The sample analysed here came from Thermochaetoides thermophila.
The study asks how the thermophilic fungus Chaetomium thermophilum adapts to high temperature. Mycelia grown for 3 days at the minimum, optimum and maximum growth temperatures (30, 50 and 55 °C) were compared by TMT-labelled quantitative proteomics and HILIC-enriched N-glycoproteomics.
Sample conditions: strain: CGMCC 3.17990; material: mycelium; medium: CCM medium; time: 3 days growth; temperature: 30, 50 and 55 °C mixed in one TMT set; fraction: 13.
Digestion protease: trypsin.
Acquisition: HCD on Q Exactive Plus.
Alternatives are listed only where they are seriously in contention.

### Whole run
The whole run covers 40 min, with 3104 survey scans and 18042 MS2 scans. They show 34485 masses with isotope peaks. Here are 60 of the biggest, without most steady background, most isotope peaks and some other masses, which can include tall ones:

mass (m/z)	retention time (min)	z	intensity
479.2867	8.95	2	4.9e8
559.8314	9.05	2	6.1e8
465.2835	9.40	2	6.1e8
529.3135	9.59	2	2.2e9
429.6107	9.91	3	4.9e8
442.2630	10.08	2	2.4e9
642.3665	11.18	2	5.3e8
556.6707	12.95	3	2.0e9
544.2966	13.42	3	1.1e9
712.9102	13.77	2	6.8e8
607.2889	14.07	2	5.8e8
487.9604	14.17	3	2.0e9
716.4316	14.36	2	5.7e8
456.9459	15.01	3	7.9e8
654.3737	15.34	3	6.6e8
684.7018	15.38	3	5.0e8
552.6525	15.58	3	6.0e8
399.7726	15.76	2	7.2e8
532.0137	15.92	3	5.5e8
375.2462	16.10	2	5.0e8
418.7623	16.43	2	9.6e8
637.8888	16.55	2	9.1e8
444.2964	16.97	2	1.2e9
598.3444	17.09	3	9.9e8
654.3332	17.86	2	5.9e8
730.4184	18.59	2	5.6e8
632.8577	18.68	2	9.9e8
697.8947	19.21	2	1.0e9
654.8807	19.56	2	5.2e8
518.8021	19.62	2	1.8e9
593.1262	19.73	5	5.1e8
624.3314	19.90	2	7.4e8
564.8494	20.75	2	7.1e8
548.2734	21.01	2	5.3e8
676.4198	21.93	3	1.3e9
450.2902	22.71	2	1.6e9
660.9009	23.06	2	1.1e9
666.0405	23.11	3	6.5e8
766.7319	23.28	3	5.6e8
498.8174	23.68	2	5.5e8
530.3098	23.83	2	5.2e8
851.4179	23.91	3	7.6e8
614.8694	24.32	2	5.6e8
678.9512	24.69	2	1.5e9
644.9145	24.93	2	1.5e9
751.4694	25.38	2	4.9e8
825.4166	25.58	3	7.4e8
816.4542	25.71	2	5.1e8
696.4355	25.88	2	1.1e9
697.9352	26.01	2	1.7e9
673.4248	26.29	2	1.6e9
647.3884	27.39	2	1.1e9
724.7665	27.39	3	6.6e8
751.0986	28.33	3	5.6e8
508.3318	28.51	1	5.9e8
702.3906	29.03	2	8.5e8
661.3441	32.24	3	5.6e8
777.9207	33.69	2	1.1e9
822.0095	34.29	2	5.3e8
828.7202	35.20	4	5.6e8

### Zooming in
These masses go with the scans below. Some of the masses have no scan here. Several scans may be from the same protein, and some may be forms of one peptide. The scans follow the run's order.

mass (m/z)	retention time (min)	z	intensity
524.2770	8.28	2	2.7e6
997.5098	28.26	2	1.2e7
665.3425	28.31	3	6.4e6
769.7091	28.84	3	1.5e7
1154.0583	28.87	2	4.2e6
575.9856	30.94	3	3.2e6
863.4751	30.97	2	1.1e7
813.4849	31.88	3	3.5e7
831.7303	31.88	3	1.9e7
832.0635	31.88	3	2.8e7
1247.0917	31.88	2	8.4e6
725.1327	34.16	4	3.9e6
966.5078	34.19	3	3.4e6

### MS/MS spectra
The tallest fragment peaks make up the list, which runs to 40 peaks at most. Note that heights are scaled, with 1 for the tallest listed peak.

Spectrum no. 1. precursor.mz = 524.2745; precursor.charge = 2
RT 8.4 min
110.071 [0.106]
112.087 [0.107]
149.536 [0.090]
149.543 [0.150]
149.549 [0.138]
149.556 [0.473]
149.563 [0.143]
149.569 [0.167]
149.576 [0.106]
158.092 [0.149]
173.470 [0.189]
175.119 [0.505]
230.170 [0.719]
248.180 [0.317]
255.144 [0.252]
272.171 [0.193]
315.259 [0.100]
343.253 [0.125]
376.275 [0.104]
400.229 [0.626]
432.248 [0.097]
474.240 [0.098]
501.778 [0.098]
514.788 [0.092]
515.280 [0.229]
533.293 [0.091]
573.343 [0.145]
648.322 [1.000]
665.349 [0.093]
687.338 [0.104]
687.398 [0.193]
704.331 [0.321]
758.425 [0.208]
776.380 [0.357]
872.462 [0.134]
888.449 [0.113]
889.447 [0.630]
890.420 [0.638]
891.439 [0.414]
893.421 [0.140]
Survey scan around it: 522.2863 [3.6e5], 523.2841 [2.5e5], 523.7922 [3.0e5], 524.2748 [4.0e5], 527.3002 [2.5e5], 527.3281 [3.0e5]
Peak labels: 175.12 y1+ +R, 272.17 y2+ +P, 400.23 y3+ +Q, 687.34 y6+ +ATD, 432.25 b2+ +[TMT6plex]-MA, 533.29 b3+ +T, 648.32 b4+ +D, 776.38 b5+ +Q, 158.09 y1-NH3+, 255.14 y2-NH3+, 112.09 immonium R-NH3, 230.17 whole tag
Ranked matches:
1) [TMT6plex]-MATDQPR [99%]
From: Acyltransferase-like protein (CTHT_0068560, G0SH37, Chaetomium thermophilum)

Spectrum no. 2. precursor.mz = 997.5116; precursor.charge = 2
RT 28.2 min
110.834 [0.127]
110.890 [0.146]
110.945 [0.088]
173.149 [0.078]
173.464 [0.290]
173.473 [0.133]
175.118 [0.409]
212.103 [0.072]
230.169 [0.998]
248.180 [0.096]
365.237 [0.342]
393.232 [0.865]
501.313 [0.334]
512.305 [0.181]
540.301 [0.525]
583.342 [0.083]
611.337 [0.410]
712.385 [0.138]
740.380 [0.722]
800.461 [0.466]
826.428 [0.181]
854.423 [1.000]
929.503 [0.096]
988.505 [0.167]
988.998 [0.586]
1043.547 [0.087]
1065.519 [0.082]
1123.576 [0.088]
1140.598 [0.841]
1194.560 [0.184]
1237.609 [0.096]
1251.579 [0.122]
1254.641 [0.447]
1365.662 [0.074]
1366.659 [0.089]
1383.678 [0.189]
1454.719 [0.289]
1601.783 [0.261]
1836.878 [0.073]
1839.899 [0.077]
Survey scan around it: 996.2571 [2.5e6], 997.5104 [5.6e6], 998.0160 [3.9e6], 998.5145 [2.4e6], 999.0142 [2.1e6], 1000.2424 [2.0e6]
Peak labels: 175.12 y1+ +R, 501.31 y4+ +NLV, 800.46 y7+ +GLE, 929.50 y8+ +E, 1043.55 y9+ +N, 1140.60 y10+ +P, 1254.64 y11+ +N, 1383.68 y12+ +E, 1454.72 y13+ +A, 1601.78 y14+ +F, 393.23 b1+ +[TMT6plex]-Y, 540.30 b2+ +F, 611.34 b3+ +A, 740.38 b4+ +E, 854.42 b5+ +N, 1065.52 b7+ +PN, 1194.56 b8+ +E, 1251.58 b9+ +G, 1123.58 y10-NH3+, 1237.61 y11-NH3+, 1365.66 y12-H2O+, 1366.66 y12-NH3+, 365.24 a1+, 512.31 a2+, 583.34 a3+, 712.39 a4+, 826.43 a5+, 988.51 p-H2O++, 989.00 p-NH3++, 212.10 NP internal, 230.17 whole tag
Ranked matches:
1) [TMT6plex]-YFAENPNEGLENLVR [99%]
From: Bromo domain-containing protein (CTHT_0038800, G0S8N9, Chaetomium thermophilum)

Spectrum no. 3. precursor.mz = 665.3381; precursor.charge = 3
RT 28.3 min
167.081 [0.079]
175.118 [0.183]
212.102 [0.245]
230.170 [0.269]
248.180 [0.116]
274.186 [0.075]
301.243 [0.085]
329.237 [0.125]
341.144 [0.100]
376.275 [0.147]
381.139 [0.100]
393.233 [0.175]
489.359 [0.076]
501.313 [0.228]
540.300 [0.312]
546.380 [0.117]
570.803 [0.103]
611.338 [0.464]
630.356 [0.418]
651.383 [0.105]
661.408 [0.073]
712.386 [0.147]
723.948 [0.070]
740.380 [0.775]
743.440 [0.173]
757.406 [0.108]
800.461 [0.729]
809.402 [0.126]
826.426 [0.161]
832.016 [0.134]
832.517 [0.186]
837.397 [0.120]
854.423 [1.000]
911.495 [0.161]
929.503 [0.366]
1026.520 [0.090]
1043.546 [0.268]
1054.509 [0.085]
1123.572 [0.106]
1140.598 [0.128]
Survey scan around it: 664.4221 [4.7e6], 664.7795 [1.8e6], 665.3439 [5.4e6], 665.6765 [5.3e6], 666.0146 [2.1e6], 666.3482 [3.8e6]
Same neutral mass as scan 2, in a different charge state and at about the same time. Recurring here: scan 2's b4+, b5+, y1+, y4+, y7+, y8+, y9+ and y10+.
Peak labels: 175.12 y1+ +R, 274.19 y2+ +V, 501.31 y4+ +NL, 630.36 y5+ +E, 743.44 y6+ +L, 800.46 y7+ +G, 929.50 y8+ +E, 1043.55 y9+ +N, 1140.60 y10+ +P, 570.80 y10++, 393.23 b1+ +[TMT6plex]-Y, 540.30 b2+ +F, 611.34 b3+ +A, 740.38 b4+ +E, 854.42 b5+ +N, 911.50 y8-H2O+, 1026.52 y9-NH3+, 1123.57 y10-NH3+, 837.40 b5-NH3+, 712.39 a4+, 826.43 a5+, 212.10 NP internal, 341.14 ENP internal, 230.17 whole tag
Ranked matches:
1) [TMT6plex]-YFAENPNEGLENLVR [90%]
From: Bromo domain-containing protein (CTHT_0038800, G0S8N9, Chaetomium thermophilum)

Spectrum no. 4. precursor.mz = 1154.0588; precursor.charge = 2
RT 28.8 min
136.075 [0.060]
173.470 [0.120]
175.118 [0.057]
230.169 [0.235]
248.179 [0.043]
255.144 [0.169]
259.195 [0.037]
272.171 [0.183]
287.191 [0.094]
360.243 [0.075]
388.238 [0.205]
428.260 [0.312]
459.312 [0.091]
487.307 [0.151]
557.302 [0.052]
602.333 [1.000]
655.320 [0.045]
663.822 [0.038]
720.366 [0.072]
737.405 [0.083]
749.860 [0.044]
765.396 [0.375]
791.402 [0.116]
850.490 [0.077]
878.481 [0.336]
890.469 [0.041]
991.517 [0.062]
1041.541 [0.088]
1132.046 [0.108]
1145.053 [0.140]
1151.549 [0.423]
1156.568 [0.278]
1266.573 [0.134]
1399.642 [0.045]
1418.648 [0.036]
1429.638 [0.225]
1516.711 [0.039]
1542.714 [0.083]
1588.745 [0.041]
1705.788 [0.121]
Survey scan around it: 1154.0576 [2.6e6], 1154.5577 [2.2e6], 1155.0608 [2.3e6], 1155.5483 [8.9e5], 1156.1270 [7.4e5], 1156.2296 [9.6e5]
Peak labels: 175.12 y1+ +R, 272.17 y2+ +P, 428.26 y4+ +GV, 557.30 y5+ +E, 720.37 y6+ +Y, 791.40 y7+ +A, 890.47 y8+ +V, 991.52 y9+ +T, 1151.55 y10+ +C[Carbamidomethyl], 1266.57 y11+ +D, 1429.64 y12+ +Y, 1542.71 y13+ +I, 1705.79 y14+ +Y, 287.19 b1+ +[TMT6plex]-G, 388.24 b2+ +T, 487.31 b3+ +V, 602.33 b4+ +D, 765.40 b5+ +Y, 878.48 b6+ +I, 1041.54 b7+ +Y, 1156.57 b8+ +D, 1516.71 b11+ +C[Carbamidomethyl]TV, 255.14 y2-NH3+, 1399.64 b10-H2O+, 259.20 a1+, 360.24 a2+, 459.31 a3+, 737.41 a5+, 850.49 a6+, 1145.05 p-H2O++, 136.08 immonium Y, 230.17 whole tag
Ranked matches:
1) [TMT6plex]-GTVDYIYDC[Carbamidomethyl]TVAYEGVPR [99%]
From: Acyltransferase-like protein (CTHT_0068560, G0SH37, Chaetomium thermophilum)

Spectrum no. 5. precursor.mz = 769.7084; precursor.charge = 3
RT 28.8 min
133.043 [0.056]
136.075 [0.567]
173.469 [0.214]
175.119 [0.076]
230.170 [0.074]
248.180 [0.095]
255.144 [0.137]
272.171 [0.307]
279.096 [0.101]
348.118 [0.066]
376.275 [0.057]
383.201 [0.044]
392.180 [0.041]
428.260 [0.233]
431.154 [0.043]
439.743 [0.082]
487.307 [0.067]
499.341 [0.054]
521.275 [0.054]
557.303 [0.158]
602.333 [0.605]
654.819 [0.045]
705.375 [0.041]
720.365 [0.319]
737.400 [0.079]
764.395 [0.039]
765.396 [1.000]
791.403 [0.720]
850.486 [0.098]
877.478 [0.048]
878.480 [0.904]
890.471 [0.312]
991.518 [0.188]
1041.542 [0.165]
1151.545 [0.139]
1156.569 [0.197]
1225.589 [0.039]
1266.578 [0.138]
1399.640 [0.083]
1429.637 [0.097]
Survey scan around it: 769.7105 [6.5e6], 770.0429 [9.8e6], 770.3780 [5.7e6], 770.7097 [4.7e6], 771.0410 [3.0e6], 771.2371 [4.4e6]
The same neutral mass as scan 4, in a different charge state and at about the same time. Recurring here: scan 4's y5+, y6+, y7+, y8+, y9+, y10+, y11+ and y12+.
Peak labels: 175.12 y1+ +R, 272.17 y2+ +P, 428.26 y4+ +GV, 557.30 y5+ +E, 720.37 y6+ +Y, 791.40 y7+ +A, 890.47 y8+ +V, 991.52 y9+ +T, 1151.55 y10+ +C[Carbamidomethyl], 1266.58 y11+ +D, 1429.64 y12+ +Y, 487.31 b3+ +[TMT6plex]-GTV, 602.33 b4+ +D, 765.40 b5+ +Y, 878.48 b6+ +I, 1041.54 b7+ +Y, 1156.57 b8+ +D, 255.14 y2-NH3+, 1399.64 b10-H2O+, 737.40 a5+, 850.49 a6+, 279.10 DY internal, 392.18 DYI internal, 133.04 immonium C(cam), 136.08 immonium Y, 230.17 whole tag
Ranked matches:
1) [TMT6plex]-GTVDYIYDC[Carbamidomethyl]TVAYEGVPR [99%]
From: Acyltransferase-like protein (CTHT_0068560, G0SH37, Chaetomium thermophilum)

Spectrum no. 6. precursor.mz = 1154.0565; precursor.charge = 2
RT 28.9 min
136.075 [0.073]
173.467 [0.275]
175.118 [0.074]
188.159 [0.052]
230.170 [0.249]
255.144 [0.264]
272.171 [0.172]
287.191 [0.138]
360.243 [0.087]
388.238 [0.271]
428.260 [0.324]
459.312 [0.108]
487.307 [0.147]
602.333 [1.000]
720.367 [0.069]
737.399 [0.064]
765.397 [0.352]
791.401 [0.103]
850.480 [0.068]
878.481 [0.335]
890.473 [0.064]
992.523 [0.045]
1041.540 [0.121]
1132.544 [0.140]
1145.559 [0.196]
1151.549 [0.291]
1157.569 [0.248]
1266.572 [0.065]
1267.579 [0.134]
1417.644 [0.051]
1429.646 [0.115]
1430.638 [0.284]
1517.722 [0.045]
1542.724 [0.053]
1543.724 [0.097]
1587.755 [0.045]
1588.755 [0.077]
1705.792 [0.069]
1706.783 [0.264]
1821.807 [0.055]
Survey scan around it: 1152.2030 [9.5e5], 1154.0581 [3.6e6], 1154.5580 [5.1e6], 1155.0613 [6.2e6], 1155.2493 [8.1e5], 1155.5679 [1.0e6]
Same precursor as scan 4 and at about the same time. The peaks in common include that scan's y6+, y7+, y8+, y10+, y11+, y12+, y13+ and y14+.
Peak labels: 175.12 y1+ +R, 272.17 y2+ +P, 428.26 y4+ +GV, 720.37 y6+ +YE, 791.40 y7+ +A, 890.47 y8+ +V, 1151.55 y10+ +C[Carbamidomethyl]T, 1266.57 y11+ +D, 1429.65 y12+ +Y, 1542.72 y13+ +I, 1705.79 y14+ +Y, 287.19 b1+ +[TMT6plex]-G, 388.24 b2+ +T, 487.31 b3+ +V, 602.33 b4+ +D, 765.40 b5+ +Y, 878.48 b6+ +I, 1041.54 b7+ +Y, 1417.64 b10+ +DC[Carbamidomethyl]T, 1587.76 b12+ +VA, 255.14 y2-NH3+, 360.24 a2+, 459.31 a3+, 737.40 a5+, 850.48 a6+, 136.08 immonium Y, 230.17 whole tag, 1543.72 y13+ iso1, 1588.76 b12+ iso1
Ranked matches:
1) [TMT6plex]-GTVDYIYDC[Carbamidomethyl]TVAYEGVPR [99%]
From: Acyltransferase-like protein (CTHT_0068560, G0SH37, Chaetomium thermophilum)

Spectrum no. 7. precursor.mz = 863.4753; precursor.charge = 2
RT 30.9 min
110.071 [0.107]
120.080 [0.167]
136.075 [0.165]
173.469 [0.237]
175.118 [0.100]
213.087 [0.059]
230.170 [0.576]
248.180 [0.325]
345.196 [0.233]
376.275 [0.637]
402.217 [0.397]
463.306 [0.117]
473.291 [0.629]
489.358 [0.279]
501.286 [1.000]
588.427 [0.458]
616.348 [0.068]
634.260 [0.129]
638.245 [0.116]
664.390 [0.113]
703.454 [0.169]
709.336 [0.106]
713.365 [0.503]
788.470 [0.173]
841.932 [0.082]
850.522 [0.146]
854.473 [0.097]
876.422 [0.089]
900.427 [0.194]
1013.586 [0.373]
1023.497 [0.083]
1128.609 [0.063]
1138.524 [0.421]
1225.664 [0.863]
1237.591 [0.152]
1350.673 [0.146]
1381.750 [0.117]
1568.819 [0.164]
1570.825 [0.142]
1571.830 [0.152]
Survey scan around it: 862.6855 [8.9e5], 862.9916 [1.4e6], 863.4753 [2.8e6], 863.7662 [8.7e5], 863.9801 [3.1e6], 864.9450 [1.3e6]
Peak labels: 376.28 y1+ +K[TMT6plex], 489.36 y2+ +I, 588.43 y3+ +V, 703.45 y4+ +D, 850.52 y5+ +F, 1013.59 y6+ +Y, 1128.61 y7+ +D, 1225.66 y8+ +P, 1381.75 y10+ +GV, 345.20 b1+ +[TMT6plex]-D, 402.22 b2+ +G, 501.29 b3+ +V, 713.37 b5+ +PD, 876.42 b6+ +Y, 1023.50 b7+ +F, 1138.52 b8+ +D, 1237.59 b9+ +V, 1350.67 b10+ +I, 473.29 a3+, 854.47 p-H2O++, 213.09 PD internal, 638.25 PDYFD internal, 120.08 immonium F, 136.08 immonium Y, 230.17 whole tag
Ranked matches:
1) [TMT6plex]-DGVPDYFDVIK[TMT6plex] [99%]
From: Bromo domain-containing protein (CTHT_0038800, G0S8N9, Chaetomium thermophilum)

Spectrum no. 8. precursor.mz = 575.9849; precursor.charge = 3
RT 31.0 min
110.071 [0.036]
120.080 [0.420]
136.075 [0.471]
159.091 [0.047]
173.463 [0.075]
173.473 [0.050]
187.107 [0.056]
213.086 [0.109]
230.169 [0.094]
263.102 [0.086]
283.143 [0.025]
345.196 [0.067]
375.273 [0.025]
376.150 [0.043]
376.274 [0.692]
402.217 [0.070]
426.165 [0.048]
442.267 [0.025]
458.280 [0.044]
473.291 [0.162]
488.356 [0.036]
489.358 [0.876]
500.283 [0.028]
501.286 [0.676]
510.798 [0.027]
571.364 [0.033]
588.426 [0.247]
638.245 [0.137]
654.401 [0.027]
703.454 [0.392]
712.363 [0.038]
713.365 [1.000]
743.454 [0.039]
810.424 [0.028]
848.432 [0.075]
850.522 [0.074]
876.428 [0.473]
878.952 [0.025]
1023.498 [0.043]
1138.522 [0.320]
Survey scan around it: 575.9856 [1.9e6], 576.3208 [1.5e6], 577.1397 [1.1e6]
Same neutral mass as scan 7, at another charge and at about the same time. Shared peaks include scan 7's b6+, b7+, b8+, y1+, y2+, y3+, y4+ and y5+.
Peak labels: 376.27 y1+ +K[TMT6plex], 489.36 y2+ +I, 588.43 y3+ +V, 703.45 y4+ +D, 850.52 y5+ +F, 345.20 b1+ +[TMT6plex]-D, 402.22 b2+ +G, 501.29 b3+ +V, 713.37 b5+ +PD, 876.43 b6+ +Y, 1023.50 b7+ +F, 1138.52 b8+ +D, 473.29 a3+, 848.43 a6+, 213.09 PD internal, 263.10 FD internal, 376.15 PDY internal, 426.17 DYF internal, 638.25 PDYFD internal, 120.08 immonium F, 136.08 immonium Y, 230.17 whole tag
Ranked matches:
1) [TMT6plex]-DGVPDYFDVIK[TMT6plex] [99%]
From: Bromo domain-containing protein (CTHT_0038800, G0S8N9, Chaetomium thermophilum)

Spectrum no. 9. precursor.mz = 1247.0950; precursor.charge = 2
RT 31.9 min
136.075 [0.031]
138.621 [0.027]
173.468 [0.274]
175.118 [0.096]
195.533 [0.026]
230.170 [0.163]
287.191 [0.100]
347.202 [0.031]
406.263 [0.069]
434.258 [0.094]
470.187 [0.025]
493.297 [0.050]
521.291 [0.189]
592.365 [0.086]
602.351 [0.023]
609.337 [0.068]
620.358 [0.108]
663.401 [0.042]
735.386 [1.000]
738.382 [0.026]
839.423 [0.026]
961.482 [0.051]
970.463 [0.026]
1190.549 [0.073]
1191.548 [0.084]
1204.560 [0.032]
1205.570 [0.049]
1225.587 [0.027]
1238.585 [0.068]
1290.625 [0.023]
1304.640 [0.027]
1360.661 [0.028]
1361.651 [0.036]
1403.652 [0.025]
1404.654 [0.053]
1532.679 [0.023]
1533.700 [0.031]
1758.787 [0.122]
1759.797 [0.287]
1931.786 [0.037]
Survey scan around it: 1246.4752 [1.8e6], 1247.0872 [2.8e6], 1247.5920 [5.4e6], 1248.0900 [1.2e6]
Peak labels: 175.12 y1+ +R, 347.20 y3+ +AT, 609.34 y5+ +YV, 738.38 y6+ +E, 839.42 y7+ +T, 970.46 y8+ +M, 1190.55 y10+ +GY, 1403.65 y12+ +NV, 1758.79 y15+ +PEE, 287.19 b1+ +[TMT6plex]-G, 434.26 b2+ +F, 521.29 b3+ +S, 620.36 b4+ +V, 735.39 b5+ +D, 961.48 b7+ +PE, 1204.56 b9+ +EN, 1360.66 b11+ +VG, 602.35 b4-H2O+, 406.26 a2+, 493.30 a3+, 592.37 a4+, 1238.59 p-NH3++, 470.19 PEEN internal, 136.08 immonium Y, 230.17 whole tag, 1191.55 y10+ iso1
Ranked matches:
1) [TMT6plex]-GFSVDPEENVGYMTEYVATR [99%]
From: Mitogen-activated protein kinase (CTHT_0063880, G0SEI6, Chaetomium thermophilum)

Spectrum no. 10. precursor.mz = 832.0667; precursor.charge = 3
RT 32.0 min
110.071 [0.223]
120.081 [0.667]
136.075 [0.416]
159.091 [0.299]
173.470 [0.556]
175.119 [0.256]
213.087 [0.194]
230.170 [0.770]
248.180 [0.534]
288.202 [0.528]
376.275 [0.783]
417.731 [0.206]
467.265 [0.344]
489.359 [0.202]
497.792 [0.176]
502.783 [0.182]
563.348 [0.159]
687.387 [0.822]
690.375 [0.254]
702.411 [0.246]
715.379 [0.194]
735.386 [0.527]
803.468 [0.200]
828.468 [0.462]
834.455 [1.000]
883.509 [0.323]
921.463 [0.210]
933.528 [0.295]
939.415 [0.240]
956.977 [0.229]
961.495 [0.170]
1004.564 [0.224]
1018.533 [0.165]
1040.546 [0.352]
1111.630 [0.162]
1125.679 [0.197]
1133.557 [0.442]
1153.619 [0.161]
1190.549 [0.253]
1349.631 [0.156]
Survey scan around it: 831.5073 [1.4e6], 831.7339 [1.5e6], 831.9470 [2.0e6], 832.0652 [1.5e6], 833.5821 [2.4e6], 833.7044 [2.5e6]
Peak labels: 175.12 y1+ +R, 1190.55 y10+, 735.39 b5+, 961.50 b7+ +PE, 120.08 immonium F, 136.08 immonium Y, 230.17 whole tag
Ranked matches:
1) [TMT6plex]-GFSVDPEENVGYMTEYVATR via the M+1 peak [60%]
From: Mitogen-activated protein kinase (CTHT_0063880, G0SEI6, Chaetomium thermophilum), if the peptide is right

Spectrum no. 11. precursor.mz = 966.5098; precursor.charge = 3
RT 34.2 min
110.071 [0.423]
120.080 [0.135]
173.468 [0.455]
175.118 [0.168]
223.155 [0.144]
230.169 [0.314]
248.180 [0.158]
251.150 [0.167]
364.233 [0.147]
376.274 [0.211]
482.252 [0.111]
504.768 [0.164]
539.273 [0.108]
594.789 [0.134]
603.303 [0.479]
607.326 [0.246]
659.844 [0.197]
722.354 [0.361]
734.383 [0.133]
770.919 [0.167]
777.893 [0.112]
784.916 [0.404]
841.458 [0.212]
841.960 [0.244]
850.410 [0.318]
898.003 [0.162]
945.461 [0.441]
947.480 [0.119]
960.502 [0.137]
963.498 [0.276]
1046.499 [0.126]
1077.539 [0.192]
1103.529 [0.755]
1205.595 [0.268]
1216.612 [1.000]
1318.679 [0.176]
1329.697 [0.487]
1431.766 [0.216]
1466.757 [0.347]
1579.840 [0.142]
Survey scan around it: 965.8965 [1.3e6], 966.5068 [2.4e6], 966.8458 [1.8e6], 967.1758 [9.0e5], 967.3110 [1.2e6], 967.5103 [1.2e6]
Peak labels: 175.12 y1+ +R, 945.46 y8+, 1046.50 y9+ +T, 1103.53 y10+ +G, 1216.61 y11+ +L, 1329.70 y12+ +I, 1466.76 y13+ +H, 1579.84 y14+ +L, 607.33 b3+ +[TMT6plex]-DYV, 722.35 b4+ +D, 850.41 b5+ +Q, 963.50 b6+ +L, 1077.54 b7+ +N, 1205.60 b8+ +Q, 1318.68 b9+ +I, 1431.77 b10+ +L, 784.92 b11++ +H, 841.46 b12++ +I, 898.00 b13++ +L, 960.50 p-H2O+++, 223.16 LH-CO internal, 251.15 LH internal, 364.23 ILH internal, 110.07 immonium H, 230.17 whole tag, 841.96 b12++ iso1
Ranked matches:
1) [TMT6plex]-DYVDQLNQILHILGTPNEETLSR [99%]
From: Mitogen-activated protein kinase (CTHT_0063880, G0SEI6, Chaetomium thermophilum)

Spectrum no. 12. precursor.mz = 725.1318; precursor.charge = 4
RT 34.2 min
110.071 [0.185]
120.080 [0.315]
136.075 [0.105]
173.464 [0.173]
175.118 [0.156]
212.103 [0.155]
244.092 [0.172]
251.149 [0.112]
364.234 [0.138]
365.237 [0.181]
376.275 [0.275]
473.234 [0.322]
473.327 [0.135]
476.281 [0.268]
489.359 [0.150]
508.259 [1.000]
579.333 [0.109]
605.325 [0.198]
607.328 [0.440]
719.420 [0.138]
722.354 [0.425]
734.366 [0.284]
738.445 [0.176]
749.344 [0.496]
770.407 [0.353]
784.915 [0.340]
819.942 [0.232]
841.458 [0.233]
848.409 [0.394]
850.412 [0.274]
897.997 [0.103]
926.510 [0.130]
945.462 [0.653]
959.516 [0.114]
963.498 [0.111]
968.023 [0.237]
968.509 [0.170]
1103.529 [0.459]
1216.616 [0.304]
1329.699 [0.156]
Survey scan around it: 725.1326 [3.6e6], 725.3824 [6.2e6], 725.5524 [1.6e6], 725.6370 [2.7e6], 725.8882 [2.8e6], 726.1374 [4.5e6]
Same neutral mass as scan 11, in a different charge state and at about the same time. The peaks in common include scan 11's b11++, b12++, b13++, y1+, y8+, y10+, y11+ and y12+.
Peak labels: 175.12 y1+ +R, 476.28 y4+ +TLS, 605.33 y5+ +E, 734.37 y6+ +E, 848.41 y7+ +N, 945.46 y8+ +P, 473.23 y8++, 1103.53 y10+ +GT, 1216.62 y11+ +L, 1329.70 y12+ +I, 968.02 y17++, 508.26 b2+ +[TMT6plex]-DY, 607.33 b3+ +V, 722.35 b4+ +D, 850.41 b5+ +Q, 963.50 b6+ +L, 784.92 b11++, 841.46 b12++ +I, 898.00 b13++ +L, 926.51 b14++ +G, 579.33 a3+, 212.10 PN internal, 244.09 DQ internal, 251.15 LH internal, 364.23 ILH internal, 110.07 immonium H, 136.08 immonium Y
Ranked matches:
1) [TMT6plex]-DYVDQLNQILHILGTPNEETLSR [99%]
From: Mitogen-activated protein kinase (CTHT_0063880, G0SEI6, Chaetomium thermophilum)

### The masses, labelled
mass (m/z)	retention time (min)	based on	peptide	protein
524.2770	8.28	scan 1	[TMT6plex]-MATDQPR	Acyltransferase-like protein (G0SH37)
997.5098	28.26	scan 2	[TMT6plex]-YFAENPNEGLENLVR	Bromo domain-containing protein (G0S8N9)
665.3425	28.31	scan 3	[TMT6plex]-YFAENPNEGLENLVR	Bromo domain-containing protein (G0S8N9)
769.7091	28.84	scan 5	[TMT6plex]-GTVDYIYDC[Carbamidomethyl]TVAYEGVPR	Acyltransferase-like protein (G0SH37)
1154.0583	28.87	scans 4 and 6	[TMT6plex]-GTVDYIYDC[Carbamidomethyl]TVAYEGVPR	Acyltransferase-like protein (G0SH37)
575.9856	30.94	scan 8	[TMT6plex]-DGVPDYFDVIK[TMT6plex]	Bromo domain-containing protein (G0S8N9)
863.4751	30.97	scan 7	[TMT6plex]-DGVPDYFDVIK[TMT6plex]	Bromo domain-containing protein (G0S8N9)
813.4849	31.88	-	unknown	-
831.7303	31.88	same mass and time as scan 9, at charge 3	[TMT6plex]-GFSVDPEENVGYMTEYVATR	Mitogen-activated protein kinase (G0SEI6)
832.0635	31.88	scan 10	[TMT6plex]-GFSVDPEENVGYMTEYVATR via the M+1 peak (uncertain)	Mitogen-activated protein kinase (G0SEI6), if the peptide is right
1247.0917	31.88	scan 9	[TMT6plex]-GFSVDPEENVGYMTEYVATR	Mitogen-activated protein kinase (G0SEI6)
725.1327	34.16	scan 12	[TMT6plex]-DYVDQLNQILHILGTPNEETLSR	Mitogen-activated protein kinase (G0SEI6)
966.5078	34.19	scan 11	[TMT6plex]-DYVDQLNQILHILGTPNEETLSR	Mitogen-activated protein kinase (G0SEI6)

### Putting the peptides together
- Scans 1, 4, 5 and 6: 2 peptides of Acyltransferase-like protein (CTHT_0068560, G0SH37, Chaetomium thermophilum). These scans cover residues 194-200 and 275-292 of its 416 residues.
- Scans 2, 3, 7 and 8: 2 peptides of Bromo domain-containing protein (CTHT_0038800, G0S8N9, Chaetomium thermophilum). These scans cover residues 77-91 and 356-366 of its 441 residues.
- Scans 9, 11 and 12: 2 peptides of Mitogen-activated protein kinase (CTHT_0063880, G0SEI6, Chaetomium thermophilum). These scans cover residues 173-192 and 233-255 of its 411 residues. Scan 10 may belong here too.